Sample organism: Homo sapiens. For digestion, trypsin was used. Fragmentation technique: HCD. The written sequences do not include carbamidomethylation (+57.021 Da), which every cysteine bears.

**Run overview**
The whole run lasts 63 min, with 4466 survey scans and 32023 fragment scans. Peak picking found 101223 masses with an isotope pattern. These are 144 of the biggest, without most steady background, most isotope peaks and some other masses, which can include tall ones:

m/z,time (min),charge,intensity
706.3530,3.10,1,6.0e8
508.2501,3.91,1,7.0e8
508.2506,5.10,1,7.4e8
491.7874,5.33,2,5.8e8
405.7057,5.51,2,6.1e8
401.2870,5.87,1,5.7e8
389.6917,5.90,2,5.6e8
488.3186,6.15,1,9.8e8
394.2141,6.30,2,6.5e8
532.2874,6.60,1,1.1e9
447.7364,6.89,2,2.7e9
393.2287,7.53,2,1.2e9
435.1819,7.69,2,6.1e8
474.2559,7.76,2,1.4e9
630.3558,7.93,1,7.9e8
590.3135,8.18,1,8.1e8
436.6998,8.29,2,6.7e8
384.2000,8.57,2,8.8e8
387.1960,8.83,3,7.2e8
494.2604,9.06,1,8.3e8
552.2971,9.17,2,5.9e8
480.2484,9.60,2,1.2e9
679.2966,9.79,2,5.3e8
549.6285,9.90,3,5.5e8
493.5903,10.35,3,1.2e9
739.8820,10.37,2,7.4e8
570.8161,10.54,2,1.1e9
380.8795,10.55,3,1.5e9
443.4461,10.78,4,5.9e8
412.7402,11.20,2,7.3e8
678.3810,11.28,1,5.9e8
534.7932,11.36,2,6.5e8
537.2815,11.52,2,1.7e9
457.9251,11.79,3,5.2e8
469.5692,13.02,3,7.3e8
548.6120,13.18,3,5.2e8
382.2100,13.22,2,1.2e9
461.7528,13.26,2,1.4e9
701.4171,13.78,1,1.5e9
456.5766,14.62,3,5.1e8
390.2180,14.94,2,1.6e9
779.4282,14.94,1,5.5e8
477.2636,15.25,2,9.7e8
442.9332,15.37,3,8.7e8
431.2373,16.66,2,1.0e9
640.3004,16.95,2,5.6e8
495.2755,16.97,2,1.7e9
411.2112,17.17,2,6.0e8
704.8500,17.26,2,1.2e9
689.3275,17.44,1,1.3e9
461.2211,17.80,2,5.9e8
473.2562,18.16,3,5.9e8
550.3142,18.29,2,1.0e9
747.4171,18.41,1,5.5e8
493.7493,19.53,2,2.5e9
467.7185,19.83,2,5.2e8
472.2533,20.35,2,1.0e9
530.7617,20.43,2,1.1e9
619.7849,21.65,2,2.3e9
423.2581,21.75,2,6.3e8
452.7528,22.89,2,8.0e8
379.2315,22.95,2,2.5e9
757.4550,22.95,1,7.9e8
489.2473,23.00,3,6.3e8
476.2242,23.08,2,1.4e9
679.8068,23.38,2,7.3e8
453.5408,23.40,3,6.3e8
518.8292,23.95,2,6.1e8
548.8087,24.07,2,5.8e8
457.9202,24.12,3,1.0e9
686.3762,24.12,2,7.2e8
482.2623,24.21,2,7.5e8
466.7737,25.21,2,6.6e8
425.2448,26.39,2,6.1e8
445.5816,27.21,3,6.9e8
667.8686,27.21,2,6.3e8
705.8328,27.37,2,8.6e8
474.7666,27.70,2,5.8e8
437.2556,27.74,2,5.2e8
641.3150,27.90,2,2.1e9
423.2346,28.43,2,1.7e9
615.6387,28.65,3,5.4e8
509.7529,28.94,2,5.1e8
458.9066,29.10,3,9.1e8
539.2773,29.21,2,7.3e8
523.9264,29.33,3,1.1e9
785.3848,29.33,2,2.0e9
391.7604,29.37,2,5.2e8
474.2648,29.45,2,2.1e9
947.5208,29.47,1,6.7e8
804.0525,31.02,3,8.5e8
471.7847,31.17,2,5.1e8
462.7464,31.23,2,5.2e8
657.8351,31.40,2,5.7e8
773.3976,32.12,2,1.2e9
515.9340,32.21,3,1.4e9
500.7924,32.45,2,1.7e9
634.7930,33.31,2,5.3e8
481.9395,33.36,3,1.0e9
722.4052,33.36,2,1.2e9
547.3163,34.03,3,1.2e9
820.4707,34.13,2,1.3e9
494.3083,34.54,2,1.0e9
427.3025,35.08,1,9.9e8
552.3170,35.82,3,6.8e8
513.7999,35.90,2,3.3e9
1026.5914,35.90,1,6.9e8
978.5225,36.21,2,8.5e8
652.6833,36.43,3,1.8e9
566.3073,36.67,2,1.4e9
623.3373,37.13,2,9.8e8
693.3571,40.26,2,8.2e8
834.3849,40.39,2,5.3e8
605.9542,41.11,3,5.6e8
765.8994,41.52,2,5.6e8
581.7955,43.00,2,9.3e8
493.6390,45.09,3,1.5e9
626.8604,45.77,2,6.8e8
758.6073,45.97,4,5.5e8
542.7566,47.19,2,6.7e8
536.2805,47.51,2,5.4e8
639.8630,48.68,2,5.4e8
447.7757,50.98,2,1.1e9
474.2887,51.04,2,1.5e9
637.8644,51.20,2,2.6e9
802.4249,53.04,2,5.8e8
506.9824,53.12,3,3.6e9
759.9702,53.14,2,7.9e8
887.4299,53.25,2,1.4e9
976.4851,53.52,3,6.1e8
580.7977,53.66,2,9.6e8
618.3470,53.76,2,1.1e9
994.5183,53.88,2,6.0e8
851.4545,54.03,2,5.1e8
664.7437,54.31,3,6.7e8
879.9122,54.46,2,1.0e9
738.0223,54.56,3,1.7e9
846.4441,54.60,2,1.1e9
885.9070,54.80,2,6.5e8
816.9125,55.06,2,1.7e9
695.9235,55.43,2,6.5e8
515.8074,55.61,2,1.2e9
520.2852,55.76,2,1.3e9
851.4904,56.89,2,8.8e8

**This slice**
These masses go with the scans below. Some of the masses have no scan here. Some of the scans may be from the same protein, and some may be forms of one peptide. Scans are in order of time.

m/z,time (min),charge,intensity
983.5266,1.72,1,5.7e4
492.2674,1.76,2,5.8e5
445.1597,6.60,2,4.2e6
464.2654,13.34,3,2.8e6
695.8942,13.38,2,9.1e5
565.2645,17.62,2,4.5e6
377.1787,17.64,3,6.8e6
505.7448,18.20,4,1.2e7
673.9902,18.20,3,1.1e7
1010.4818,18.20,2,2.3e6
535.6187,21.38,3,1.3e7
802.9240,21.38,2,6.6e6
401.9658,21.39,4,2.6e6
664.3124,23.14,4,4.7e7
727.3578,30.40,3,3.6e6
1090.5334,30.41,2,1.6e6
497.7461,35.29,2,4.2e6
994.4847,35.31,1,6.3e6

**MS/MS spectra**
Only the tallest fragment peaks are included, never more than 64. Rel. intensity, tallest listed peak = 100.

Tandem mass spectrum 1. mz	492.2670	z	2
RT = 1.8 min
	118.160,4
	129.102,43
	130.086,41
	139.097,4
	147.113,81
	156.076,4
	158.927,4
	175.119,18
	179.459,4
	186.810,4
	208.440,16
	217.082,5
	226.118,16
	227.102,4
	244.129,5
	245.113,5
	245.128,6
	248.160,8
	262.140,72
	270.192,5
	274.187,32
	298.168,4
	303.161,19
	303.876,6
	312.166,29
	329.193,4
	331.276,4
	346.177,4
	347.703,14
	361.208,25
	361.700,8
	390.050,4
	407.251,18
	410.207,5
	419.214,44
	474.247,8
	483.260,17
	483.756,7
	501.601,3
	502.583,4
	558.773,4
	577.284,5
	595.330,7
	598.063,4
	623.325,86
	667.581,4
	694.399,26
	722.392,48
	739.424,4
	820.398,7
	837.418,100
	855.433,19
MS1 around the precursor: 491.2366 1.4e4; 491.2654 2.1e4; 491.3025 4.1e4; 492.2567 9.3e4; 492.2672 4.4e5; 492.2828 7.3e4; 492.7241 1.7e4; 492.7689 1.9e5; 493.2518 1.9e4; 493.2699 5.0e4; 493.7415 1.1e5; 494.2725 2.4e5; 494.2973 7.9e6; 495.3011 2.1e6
Putative IDs: {"RLHSEVDK": "almost certain"}
From: Phosphatidylinositol 3,4,5-trisphosphate 5-phosphatase 2 (INPPL1, O15357)
Peak labels: 129.102 (y1-H2O), 130.086 (y1-NH3), 147.113 (y1), 217.082 (int SE), 244.129 (y2-H2O), 245.113 (y2-NH3), 262.140 (y2), 270.192 (b2), 303.161 (b5-H2O^2+), 312.166 (b5^2+), 361.208 (y3), 361.700 (b6^2+), 407.251 (b3), 410.207 (b7-H2O^2+), 419.214 (b7^2+), 483.260 (precursor-H2O^2+), 483.756 (precursor-NH3^2+), 577.284 (y5), 595.330 (a5), 623.325 (b5), 694.399 (a6), 722.392 (b6), 820.398 (b7-NH3), 837.418 (b7)

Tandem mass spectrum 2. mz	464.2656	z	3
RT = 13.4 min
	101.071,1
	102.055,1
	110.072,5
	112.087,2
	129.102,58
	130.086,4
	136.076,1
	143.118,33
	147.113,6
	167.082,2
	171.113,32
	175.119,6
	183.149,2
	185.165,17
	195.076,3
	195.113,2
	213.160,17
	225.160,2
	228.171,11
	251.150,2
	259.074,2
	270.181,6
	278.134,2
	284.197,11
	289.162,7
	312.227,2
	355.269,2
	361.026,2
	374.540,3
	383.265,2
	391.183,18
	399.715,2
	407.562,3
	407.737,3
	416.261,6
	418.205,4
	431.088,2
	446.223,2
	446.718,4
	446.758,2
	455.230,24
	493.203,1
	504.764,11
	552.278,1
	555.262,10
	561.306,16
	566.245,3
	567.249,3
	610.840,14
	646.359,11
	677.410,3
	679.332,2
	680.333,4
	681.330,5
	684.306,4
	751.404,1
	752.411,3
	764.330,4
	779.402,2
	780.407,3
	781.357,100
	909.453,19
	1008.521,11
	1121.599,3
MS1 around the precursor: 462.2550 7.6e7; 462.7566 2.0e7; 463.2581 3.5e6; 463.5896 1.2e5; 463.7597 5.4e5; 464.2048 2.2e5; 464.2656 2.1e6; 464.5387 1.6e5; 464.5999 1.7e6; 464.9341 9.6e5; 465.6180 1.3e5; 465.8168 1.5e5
Putative IDs: {"VAVLVKPEHENR": "almost certain"}
From: Phosphatidylinositol 3,4,5-trisphosphate 5-phosphatase 2 (INPPL1, O15357)
Peak labels: 102.055 (immonium E), 110.072 (immonium H), 112.087 (immonium R-NH3), 143.118 (a2), 171.113 (b2), 175.119 (y1), 185.165 (int VL-CO), 213.160 (int VL), 228.171 (int VK), 270.181 (b3), 278.134 (y4^2+), 284.197 (int AVL), 289.162 (y2), 312.227 (int VLV), 355.269 (a4), 374.540 (y9^3+), 383.265 (b4), 391.183 (y6^2+), 407.562 (y10^3+), 418.205 (y3), 446.223 (y7-H2O^2+), 446.718 (y7-NH3^2+), 455.230 (y7^2+), 493.203 (int PEHE), 504.764 (y8^2+), 555.262 (y4), 561.306 (y9^2+), 610.840 (y10^2+), 646.359 (y11^2+), 684.306 (y5), 764.330 (y6-NH3), 781.357 (y6), 909.453 (y7), 1008.521 (y8), 1121.599 (y9)

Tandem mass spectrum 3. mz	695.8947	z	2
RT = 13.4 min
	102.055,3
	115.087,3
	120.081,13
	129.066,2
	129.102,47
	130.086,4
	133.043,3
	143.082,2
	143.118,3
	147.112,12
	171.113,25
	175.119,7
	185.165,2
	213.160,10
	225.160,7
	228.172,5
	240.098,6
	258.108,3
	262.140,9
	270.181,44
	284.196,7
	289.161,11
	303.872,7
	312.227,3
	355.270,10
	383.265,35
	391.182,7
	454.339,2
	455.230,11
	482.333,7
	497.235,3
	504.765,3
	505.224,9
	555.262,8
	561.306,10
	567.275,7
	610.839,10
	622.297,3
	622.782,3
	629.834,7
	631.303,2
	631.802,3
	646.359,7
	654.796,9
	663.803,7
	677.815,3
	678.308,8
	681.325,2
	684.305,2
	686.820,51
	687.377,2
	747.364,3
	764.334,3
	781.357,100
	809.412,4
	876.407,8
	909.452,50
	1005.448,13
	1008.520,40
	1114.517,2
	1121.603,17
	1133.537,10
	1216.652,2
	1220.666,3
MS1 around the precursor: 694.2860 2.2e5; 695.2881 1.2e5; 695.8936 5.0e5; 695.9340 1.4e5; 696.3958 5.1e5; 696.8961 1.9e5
Same neutral mass as scan 2, in a different charge state and at about the same time. Shared peaks include scan 2's y7, y7^2+, y8, y8^2+, y9, y9^2+, y10^2+ and y11^2+.
Putative IDs: {"VAVLVKPEHENR": "almost certain"}
From: Phosphatidylinositol 3,4,5-trisphosphate 5-phosphatase 2 (INPPL1, O15357)
Peak labels: 102.055 (immonium E), 143.118 (a2), 171.113 (b2), 175.119 (y1), 185.165 (int VL-CO), 213.160 (int VL), 228.172 (int VK), 270.181 (b3), 284.196 (int AVL), 289.161 (y2), 312.227 (int VLV), 355.270 (a4), 383.265 (b4), 391.182 (y6^2+), 454.339 (a5), 455.230 (y7^2+), 482.333 (b5), 504.765 (y8^2+), 555.262 (y4), 561.306 (y9^2+), 610.839 (y10^2+), 646.359 (y11^2+), 684.305 (y5), 687.377 (precursor-NH3^2+), 764.334 (y6-NH3), 781.357 (y6), 909.452 (y7), 1008.520 (y8), 1121.603 (y9), 1220.666 (y10)

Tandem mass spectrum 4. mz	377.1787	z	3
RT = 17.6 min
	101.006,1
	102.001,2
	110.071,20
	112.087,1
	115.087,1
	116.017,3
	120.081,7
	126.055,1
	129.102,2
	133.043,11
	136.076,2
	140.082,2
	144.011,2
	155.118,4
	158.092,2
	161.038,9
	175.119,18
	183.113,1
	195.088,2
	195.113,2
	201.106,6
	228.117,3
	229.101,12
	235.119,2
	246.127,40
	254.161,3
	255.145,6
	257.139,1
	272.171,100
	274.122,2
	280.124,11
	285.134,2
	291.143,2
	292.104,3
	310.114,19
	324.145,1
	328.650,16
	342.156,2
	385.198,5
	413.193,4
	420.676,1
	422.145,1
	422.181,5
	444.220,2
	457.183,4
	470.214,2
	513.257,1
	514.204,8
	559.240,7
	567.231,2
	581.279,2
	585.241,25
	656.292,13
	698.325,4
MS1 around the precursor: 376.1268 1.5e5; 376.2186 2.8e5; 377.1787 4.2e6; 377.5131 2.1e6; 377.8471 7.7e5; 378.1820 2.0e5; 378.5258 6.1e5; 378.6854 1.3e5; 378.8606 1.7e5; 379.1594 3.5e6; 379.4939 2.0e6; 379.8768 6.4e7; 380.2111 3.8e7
Putative IDs: {"CIAGFHGDPR": "almost certain"}
From: Laminin subunit beta-2 (LAMB2, P55268)
Peak labels: 110.071 (immonium H), 112.087 (immonium R-NH3), 120.081 (immonium F), 133.043 (a1), 158.092 (y1-NH3), 175.119 (y1), 195.088 (int HG), 246.127 (a2), 254.161 (y2-H2O), 255.145 (y2-NH3), 257.139 (int FH-CO), 272.171 (y2), 274.122 (b2), 285.134 (int FH), 291.143 (y5^2+), 310.114 (int HGD), 342.156 (int GFH), 413.193 (int AGFH), 420.676 (b8-H2O^2+), 444.220 (y4), 457.183 (int FHGD), 581.279 (y5)

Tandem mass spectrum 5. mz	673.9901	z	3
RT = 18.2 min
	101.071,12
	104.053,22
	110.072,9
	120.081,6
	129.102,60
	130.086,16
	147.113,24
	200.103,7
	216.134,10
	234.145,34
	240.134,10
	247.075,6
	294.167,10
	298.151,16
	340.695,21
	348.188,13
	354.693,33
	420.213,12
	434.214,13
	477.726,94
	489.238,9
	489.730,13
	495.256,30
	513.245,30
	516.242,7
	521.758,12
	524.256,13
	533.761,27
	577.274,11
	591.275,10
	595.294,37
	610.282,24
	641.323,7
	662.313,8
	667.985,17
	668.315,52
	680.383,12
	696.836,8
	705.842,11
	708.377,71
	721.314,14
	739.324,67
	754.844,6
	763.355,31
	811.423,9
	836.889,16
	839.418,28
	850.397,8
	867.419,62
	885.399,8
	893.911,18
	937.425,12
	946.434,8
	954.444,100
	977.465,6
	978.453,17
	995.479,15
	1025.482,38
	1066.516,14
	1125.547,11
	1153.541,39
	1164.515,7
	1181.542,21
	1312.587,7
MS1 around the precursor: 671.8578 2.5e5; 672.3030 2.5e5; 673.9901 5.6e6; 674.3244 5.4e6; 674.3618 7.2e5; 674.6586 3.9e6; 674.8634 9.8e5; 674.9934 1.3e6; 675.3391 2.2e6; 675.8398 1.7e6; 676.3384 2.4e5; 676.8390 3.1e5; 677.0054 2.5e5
Putative IDs: {"HRTEALMDAQKEDFNSK": "almost certain"}
From: Laminin subunit beta-2 (LAMB2, P55268)
Peak labels: 101.071 (immonium Q), 104.053 (immonium M), 110.072 (immonium H), 120.081 (immonium F), 129.102 (y1-H2O), 130.086 (y1-NH3), 147.113 (y1), 200.103 (int AQ), 216.134 (y2-H2O), 234.145 (y2), 247.075 (int MD), 294.167 (b2), 298.151 (b5^2+), 348.188 (y3), 354.693 (b6^2+), 420.213 (b7^2+), 434.214 (y7^2+), 477.726 (b8^2+), 489.238 (y8-H2O^2+), 489.730 (y8-NH3^2+), 495.256 (y4), 513.245 (b9^2+), 524.256 (b4), 533.761 (y9^2+), 577.274 (b10^2+), 591.275 (y10^2+), 595.294 (b5), 610.282 (y5), 641.323 (b11^2+), 667.985 (precursor-H2O^3+), 668.315 (precursor-NH3^3+), 680.383 (a6), 696.836 (b12-H2O^2+), 705.842 (b12^2+), 708.377 (b6), 721.314 (y6-H2O), 739.324 (y6), 754.844 (b13-NH3^2+), 763.355 (b13^2+), 811.423 (a7), 836.889 (b14^2+), 839.418 (b7), 850.397 (y7-NH3), 867.419 (y7), 885.399 (b15-NH3^2+), 893.911 (b15^2+), 937.425 (b16^2+), 954.444 (b8), 977.465 (y8-H2O), 978.453 (y8-NH3), 995.479 (y8), 1025.482 (b9), 1066.516 (y9), 1125.547 (a10), 1153.541 (b10), 1164.515 (y10-NH3), 1181.542 (y10), 1312.587 (y11)

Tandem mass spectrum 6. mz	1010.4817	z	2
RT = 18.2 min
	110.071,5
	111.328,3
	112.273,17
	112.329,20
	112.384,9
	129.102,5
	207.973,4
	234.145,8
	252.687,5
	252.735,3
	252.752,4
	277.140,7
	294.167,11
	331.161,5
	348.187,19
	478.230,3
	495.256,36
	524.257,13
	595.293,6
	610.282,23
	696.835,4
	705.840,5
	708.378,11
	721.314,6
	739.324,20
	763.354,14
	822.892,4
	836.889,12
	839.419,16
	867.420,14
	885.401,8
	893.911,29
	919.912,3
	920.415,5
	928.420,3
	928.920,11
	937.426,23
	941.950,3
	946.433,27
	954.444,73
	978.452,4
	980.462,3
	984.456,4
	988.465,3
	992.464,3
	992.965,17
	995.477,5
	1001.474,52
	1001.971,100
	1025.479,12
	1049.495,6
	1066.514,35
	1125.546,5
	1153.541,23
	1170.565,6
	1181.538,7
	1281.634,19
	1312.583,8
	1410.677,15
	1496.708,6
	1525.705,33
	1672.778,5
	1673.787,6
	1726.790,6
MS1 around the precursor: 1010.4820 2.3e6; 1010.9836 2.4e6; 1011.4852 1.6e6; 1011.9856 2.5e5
The same neutral mass as scan 5, at another charge and at about the same time. Shared peaks include that scan's y4, y5, y6, y7, y8, y9, y10 and y11.
Putative IDs: {"HRTEALMDAQKEDFNSK": "almost certain"}
From: Laminin subunit beta-2 (LAMB2, P55268)
Peak labels: 110.071 (immonium H), 129.102 (y1-H2O), 234.145 (y2), 277.140 (b2-NH3), 294.167 (b2), 331.161 (y3-NH3), 348.187 (y3), 478.230 (y4-NH3), 495.256 (y4), 524.257 (b4), 595.293 (b5), 610.282 (y5), 696.835 (b12-H2O^2+), 705.840 (b12^2+), 708.378 (b6), 721.314 (y6-H2O), 739.324 (y6), 763.354 (b13^2+), 836.889 (b14^2+), 839.419 (b7), 867.420 (y7), 885.401 (b15-NH3^2+), 893.911 (b15^2+), 928.420 (b16-H2O^2+), 928.920 (b16-NH3^2+), 937.426 (b16^2+), 941.950 (y16^2+), 954.444 (b8), 978.452 (y8-NH3), 995.477 (y8), 1001.474 (precursor-H2O^2+), 1001.971 (precursor-NH3^2+), 1025.479 (b9), 1049.495 (y9-NH3), 1066.514 (y9), 1125.546 (a10), 1153.541 (b10), 1181.538 (y10), 1281.634 (b11), 1312.583 (y11), 1410.677 (b12), 1496.708 (y13), 1525.705 (b13), 1672.778 (b14), 1673.787 (b14 iso1), 1726.790 (y15)

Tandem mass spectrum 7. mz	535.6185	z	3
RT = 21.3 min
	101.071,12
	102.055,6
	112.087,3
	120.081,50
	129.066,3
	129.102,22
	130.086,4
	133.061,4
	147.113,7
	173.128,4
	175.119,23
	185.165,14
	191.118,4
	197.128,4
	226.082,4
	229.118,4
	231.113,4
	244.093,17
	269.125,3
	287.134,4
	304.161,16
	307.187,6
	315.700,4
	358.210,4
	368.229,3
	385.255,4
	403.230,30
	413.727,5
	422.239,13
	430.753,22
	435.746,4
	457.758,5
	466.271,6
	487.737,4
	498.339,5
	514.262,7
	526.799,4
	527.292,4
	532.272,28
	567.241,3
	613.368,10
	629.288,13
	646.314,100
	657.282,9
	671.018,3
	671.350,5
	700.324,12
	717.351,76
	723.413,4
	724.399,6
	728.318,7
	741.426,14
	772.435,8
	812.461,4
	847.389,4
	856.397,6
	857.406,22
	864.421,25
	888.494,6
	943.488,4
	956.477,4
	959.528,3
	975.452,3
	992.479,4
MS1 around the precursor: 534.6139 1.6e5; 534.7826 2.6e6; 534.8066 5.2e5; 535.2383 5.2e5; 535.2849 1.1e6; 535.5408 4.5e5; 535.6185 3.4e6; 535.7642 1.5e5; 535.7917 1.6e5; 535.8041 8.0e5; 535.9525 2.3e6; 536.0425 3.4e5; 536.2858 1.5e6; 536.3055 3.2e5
Putative IDs: {"KKQIDQFANEVER": "almost certain"}
From: Dehydrogenase/reductase SDR family member 6 (BDH2, Q9BUT1)
Peak labels: 101.071 (immonium Q), 102.055 (immonium E), 112.087 (immonium R-NH3), 120.081 (immonium F), 129.102 (b2^2+), 175.119 (y1), 229.118 (int ID), 244.093 (int DQ), 287.134 (y2-NH3), 304.161 (y2), 307.187 (b5^2+), 368.229 (b3-NH3), 385.255 (b3), 403.230 (y3), 435.746 (b7-H2O^2+), 487.737 (y8-H2O^2+), 498.339 (b4), 514.262 (y4-H2O), 532.272 (y4), 613.368 (b5), 629.288 (y5-NH3), 646.314 (y5), 700.324 (y6-NH3), 717.351 (y6), 723.413 (b6-H2O), 724.399 (b6-NH3), 741.426 (b6), 847.389 (y7-NH3), 864.421 (y7), 888.494 (b7), 959.528 (b8), 975.452 (y8-NH3), 992.479 (y8)

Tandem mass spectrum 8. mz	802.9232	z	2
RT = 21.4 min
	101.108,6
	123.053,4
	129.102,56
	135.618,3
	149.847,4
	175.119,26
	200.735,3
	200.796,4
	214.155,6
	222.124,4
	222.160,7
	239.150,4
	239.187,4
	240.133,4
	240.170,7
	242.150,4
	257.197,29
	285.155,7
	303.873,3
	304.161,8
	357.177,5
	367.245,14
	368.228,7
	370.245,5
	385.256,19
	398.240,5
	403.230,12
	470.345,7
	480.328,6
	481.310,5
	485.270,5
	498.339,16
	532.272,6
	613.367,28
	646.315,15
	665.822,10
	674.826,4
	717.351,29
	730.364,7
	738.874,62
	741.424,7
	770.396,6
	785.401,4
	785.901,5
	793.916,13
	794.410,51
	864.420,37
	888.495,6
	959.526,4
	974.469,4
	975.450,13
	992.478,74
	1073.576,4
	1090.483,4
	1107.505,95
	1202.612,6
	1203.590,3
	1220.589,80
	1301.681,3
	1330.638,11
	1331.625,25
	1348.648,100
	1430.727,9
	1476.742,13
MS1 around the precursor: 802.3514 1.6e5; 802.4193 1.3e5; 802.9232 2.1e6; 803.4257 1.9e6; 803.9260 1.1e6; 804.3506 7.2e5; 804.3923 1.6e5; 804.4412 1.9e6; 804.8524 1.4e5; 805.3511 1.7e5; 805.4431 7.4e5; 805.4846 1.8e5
Same neutral mass as scan 7, at another charge and at about the same time. The peaks in common include scan 7's y1, y2, y3, y4, y5, y6, y7 and y8.
Putative IDs: {"KKQIDQFANEVER": "almost certain"}
From: Dehydrogenase/reductase SDR family member 6 (BDH2, Q9BUT1)
Peak labels: 101.108 (a1), 175.119 (y1), 214.155 (int QI-CO), 239.187 (b2-H2O), 240.170 (b2-NH3), 242.150 (int QI), 257.197 (b2), 304.161 (y2), 357.177 (int QID), 367.245 (b3-H2O), 368.228 (b3-NH3), 370.245 (int KQI), 385.256 (b3), 403.230 (y3), 470.345 (a4), 480.328 (b4-H2O), 481.310 (b4-NH3), 485.270 (int KQID), 498.339 (b4), 532.272 (y4), 613.367 (b5), 646.315 (y5), 665.822 (y11-H2O^2+), 674.826 (y11^2+), 717.351 (y6), 730.364 (y12-NH3^2+), 738.874 (y12^2+), 741.424 (b6), 793.916 (precursor-H2O^2+), 794.410 (precursor-NH3^2+), 864.420 (y7), 888.495 (b7), 959.526 (b8), 974.469 (y8-H2O), 975.450 (y8-NH3), 992.478 (y8), 1073.576 (b9), 1090.483 (y9-NH3), 1107.505 (y9), 1202.612 (b10), 1220.589 (y10), 1301.681 (b11), 1330.638 (y11-H2O), 1331.625 (y11-NH3), 1348.648 (y11), 1430.727 (b12), 1476.742 (y12)

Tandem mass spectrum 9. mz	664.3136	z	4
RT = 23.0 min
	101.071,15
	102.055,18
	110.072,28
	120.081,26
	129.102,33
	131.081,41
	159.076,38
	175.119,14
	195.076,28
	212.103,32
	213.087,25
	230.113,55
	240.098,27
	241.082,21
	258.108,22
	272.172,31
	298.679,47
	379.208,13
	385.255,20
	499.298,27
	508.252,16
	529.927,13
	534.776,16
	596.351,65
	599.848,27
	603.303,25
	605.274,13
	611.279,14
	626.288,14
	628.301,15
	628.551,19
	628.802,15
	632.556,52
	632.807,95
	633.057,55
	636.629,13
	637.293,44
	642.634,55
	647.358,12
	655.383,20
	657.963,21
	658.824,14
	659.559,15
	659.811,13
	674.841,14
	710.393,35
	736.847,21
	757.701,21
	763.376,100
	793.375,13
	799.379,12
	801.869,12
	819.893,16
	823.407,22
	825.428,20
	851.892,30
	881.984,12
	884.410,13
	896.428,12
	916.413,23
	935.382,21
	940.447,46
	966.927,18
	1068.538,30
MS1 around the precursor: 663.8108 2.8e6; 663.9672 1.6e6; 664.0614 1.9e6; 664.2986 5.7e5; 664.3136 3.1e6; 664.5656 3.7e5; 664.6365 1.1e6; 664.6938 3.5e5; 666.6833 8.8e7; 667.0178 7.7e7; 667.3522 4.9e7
Putative IDs: unassigned

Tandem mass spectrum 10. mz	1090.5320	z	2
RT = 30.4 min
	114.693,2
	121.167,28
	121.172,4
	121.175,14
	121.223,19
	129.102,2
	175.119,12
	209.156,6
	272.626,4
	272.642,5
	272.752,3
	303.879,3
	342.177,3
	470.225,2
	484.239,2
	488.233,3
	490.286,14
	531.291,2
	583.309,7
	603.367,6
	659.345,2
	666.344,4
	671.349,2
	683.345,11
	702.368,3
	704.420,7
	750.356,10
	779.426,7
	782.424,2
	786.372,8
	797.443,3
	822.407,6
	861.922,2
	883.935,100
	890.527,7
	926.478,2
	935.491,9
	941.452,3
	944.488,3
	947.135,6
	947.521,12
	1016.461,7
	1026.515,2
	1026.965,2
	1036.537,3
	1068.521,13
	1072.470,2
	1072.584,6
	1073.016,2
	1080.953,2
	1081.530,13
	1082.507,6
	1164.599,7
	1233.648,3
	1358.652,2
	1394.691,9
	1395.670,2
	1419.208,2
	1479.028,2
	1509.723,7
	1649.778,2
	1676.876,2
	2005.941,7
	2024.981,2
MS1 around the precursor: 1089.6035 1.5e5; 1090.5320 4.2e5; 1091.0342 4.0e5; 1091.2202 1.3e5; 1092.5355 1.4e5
Putative IDs: {"GAVADTRDTEQTLYQVQER": "almost certain"}
From: Laminin subunit beta-2 (LAMB2, P55268)
Peak labels: 175.119 (y1), 531.291 (y4), 659.345 (y5), 671.349 (b7), 786.372 (b8), 822.407 (y6), 883.935 (y14^2+), 935.491 (y7), 941.452 (y15^2+), 1016.461 (b10), 1036.537 (y8), 1081.530 (precursor-H2O^2+), 1164.599 (y9), 1358.652 (b13), 1394.691 (y11), 1509.723 (y12), 1649.778 (b15), 2005.941 (b18)

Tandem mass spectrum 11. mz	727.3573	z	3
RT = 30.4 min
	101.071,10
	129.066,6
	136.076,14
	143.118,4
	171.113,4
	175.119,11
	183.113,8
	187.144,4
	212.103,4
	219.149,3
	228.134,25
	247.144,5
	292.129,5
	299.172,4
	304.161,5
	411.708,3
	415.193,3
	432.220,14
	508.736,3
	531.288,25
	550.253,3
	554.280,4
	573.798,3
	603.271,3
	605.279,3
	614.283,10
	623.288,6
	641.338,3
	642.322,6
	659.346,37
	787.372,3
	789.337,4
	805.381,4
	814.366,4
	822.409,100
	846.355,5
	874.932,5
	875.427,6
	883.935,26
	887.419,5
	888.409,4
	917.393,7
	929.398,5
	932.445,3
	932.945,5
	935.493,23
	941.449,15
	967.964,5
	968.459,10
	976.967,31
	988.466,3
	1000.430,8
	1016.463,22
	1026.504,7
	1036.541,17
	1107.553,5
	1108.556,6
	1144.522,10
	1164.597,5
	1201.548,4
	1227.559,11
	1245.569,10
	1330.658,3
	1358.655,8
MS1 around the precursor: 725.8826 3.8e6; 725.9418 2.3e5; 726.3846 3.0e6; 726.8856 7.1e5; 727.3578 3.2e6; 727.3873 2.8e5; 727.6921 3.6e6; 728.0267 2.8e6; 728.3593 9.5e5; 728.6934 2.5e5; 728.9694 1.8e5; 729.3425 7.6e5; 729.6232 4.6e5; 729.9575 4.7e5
The same neutral mass as scan 10, in a different charge state and at about the same time. The peaks in common include that scan's y4, y5, y6, y7, y8, y9, y14^2+ and y15^2+.
Putative IDs: {"GAVADTRDTEQTLYQVQER": "almost certain"}
From: Laminin subunit beta-2 (LAMB2, P55268)
Peak labels: 101.071 (a2), 129.066 (b2), 136.076 (immonium Y), 143.118 (int AV-CO), 171.113 (int AV), 175.119 (y1), 228.134 (b3), 292.129 (int YQ), 299.172 (b4), 304.161 (y2), 411.708 (y6^2+), 415.193 (y3-NH3), 432.220 (y3), 508.736 (b10^2+), 531.288 (y4), 573.798 (y9-H2O^2+), 614.283 (b12-H2O^2+), 623.288 (b12^2+), 641.338 (y5-H2O), 642.322 (y5-NH3), 659.346 (y5), 805.381 (y6-NH3), 822.409 (y6), 874.932 (b16^2+), 875.427 (y14-NH3^2+), 883.935 (y14^2+), 887.419 (b9), 932.445 (y15-H2O^2+), 932.945 (y15-NH3^2+), 935.493 (y7), 941.449 (y15^2+), 967.964 (y16-H2O^2+), 968.459 (y16-NH3^2+), 976.967 (y16^2+), 988.466 (a10), 1016.463 (b10), 1026.504 (y17^2+), 1036.541 (y8), 1144.522 (b11), 1164.597 (y9), 1227.559 (b12-H2O), 1245.569 (b12), 1330.658 (a13), 1358.655 (b13)

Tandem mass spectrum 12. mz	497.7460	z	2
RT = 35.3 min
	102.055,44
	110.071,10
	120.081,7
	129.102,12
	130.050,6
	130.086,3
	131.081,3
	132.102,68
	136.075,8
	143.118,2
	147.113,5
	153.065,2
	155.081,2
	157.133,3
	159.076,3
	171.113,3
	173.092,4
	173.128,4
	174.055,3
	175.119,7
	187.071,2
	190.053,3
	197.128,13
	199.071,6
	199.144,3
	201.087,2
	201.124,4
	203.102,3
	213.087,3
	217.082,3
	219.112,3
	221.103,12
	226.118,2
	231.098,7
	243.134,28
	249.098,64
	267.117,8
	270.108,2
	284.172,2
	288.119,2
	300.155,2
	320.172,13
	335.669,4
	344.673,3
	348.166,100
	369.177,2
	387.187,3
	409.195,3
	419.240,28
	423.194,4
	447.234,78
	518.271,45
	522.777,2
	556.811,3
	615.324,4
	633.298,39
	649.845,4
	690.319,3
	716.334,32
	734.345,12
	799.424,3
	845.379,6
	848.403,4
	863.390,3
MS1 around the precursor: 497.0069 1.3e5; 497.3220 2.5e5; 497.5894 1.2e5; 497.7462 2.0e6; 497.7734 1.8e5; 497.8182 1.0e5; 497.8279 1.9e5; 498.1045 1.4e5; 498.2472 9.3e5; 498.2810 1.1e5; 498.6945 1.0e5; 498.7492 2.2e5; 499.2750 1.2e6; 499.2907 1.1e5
Putative IDs: {"[Gln->pyro-Glu]-QHVVADTEL": "almost certain"}
From: Hematopoietic progenitor cell antigen CD34 (CD34, P28906)
Peak labels: 102.055 (immonium E), 110.071 (immonium H), 132.102 (y1), 143.118 (int VA-CO), 159.076 (int AD-CO), 171.113 (int VA), 187.071 (int AD), 199.071 (int DT-H2O), 199.144 (int VV), 203.102 (int TE-CO), 213.087 (int TE-H2O), 217.082 (int DT), 221.103 (a2), 231.098 (int TE), 243.134 (y2-H2O), 249.098 (b2), 270.108 (int ADT-H2O), 288.119 (int ADT), 320.172 (a3), 348.166 (b3), 387.187 (int VADT), 419.240 (a4), 423.194 (b8-H2O^2+), 447.234 (b4), 518.271 (b5), 633.298 (b6), 716.334 (b7-H2O), 734.345 (b7), 845.379 (b8-H2O), 863.390 (b8)

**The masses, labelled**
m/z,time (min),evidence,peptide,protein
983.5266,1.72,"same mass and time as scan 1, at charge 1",RLHSEVDK,INPPL1
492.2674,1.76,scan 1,RLHSEVDK,INPPL1
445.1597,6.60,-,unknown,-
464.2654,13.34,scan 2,VAVLVKPEHENR,INPPL1
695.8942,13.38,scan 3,VAVLVKPEHENR,INPPL1
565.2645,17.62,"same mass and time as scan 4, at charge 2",CIAGFHGDPR,LAMB2
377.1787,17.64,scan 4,CIAGFHGDPR,LAMB2
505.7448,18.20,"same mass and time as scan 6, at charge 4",HRTEALMDAQKEDFNSK,LAMB2
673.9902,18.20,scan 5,HRTEALMDAQKEDFNSK,LAMB2
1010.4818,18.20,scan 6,HRTEALMDAQKEDFNSK,LAMB2
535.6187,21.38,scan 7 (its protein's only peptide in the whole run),KKQIDQFANEVER,BDH2 (rests on one peptide)
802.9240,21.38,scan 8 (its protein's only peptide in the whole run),KKQIDQFANEVER,BDH2 (rests on one peptide)
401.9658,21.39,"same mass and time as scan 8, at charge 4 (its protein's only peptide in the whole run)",KKQIDQFANEVER,BDH2 (rests on one peptide)
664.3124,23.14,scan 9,unknown,-
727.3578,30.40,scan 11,GAVADTRDTEQTLYQVQER,LAMB2
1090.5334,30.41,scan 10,GAVADTRDTEQTLYQVQER,LAMB2
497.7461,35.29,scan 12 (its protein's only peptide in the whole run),[Gln->pyro-Glu]-QHVVADTEL,CD34 (rests on one peptide)
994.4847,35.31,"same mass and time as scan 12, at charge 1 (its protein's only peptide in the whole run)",[Gln->pyro-Glu]-QHVVADTEL,CD34 (rests on one peptide)

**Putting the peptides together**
- Scans 1, 2 and 3: 2 peptides of Phosphatidylinositol 3,4,5-trisphosphate 5-phosphatase 2 (INPPL1, O15357). These scans cover residues 217-224 and 510-521 of its 1258 residues.
- Scans 4, 5, 6, 10 and 11: 3 peptides of Laminin subunit beta-2 (LAMB2, P55268). These scans cover residues 908-917, 1366-1382 and 1627-1645 of its 1798 residues.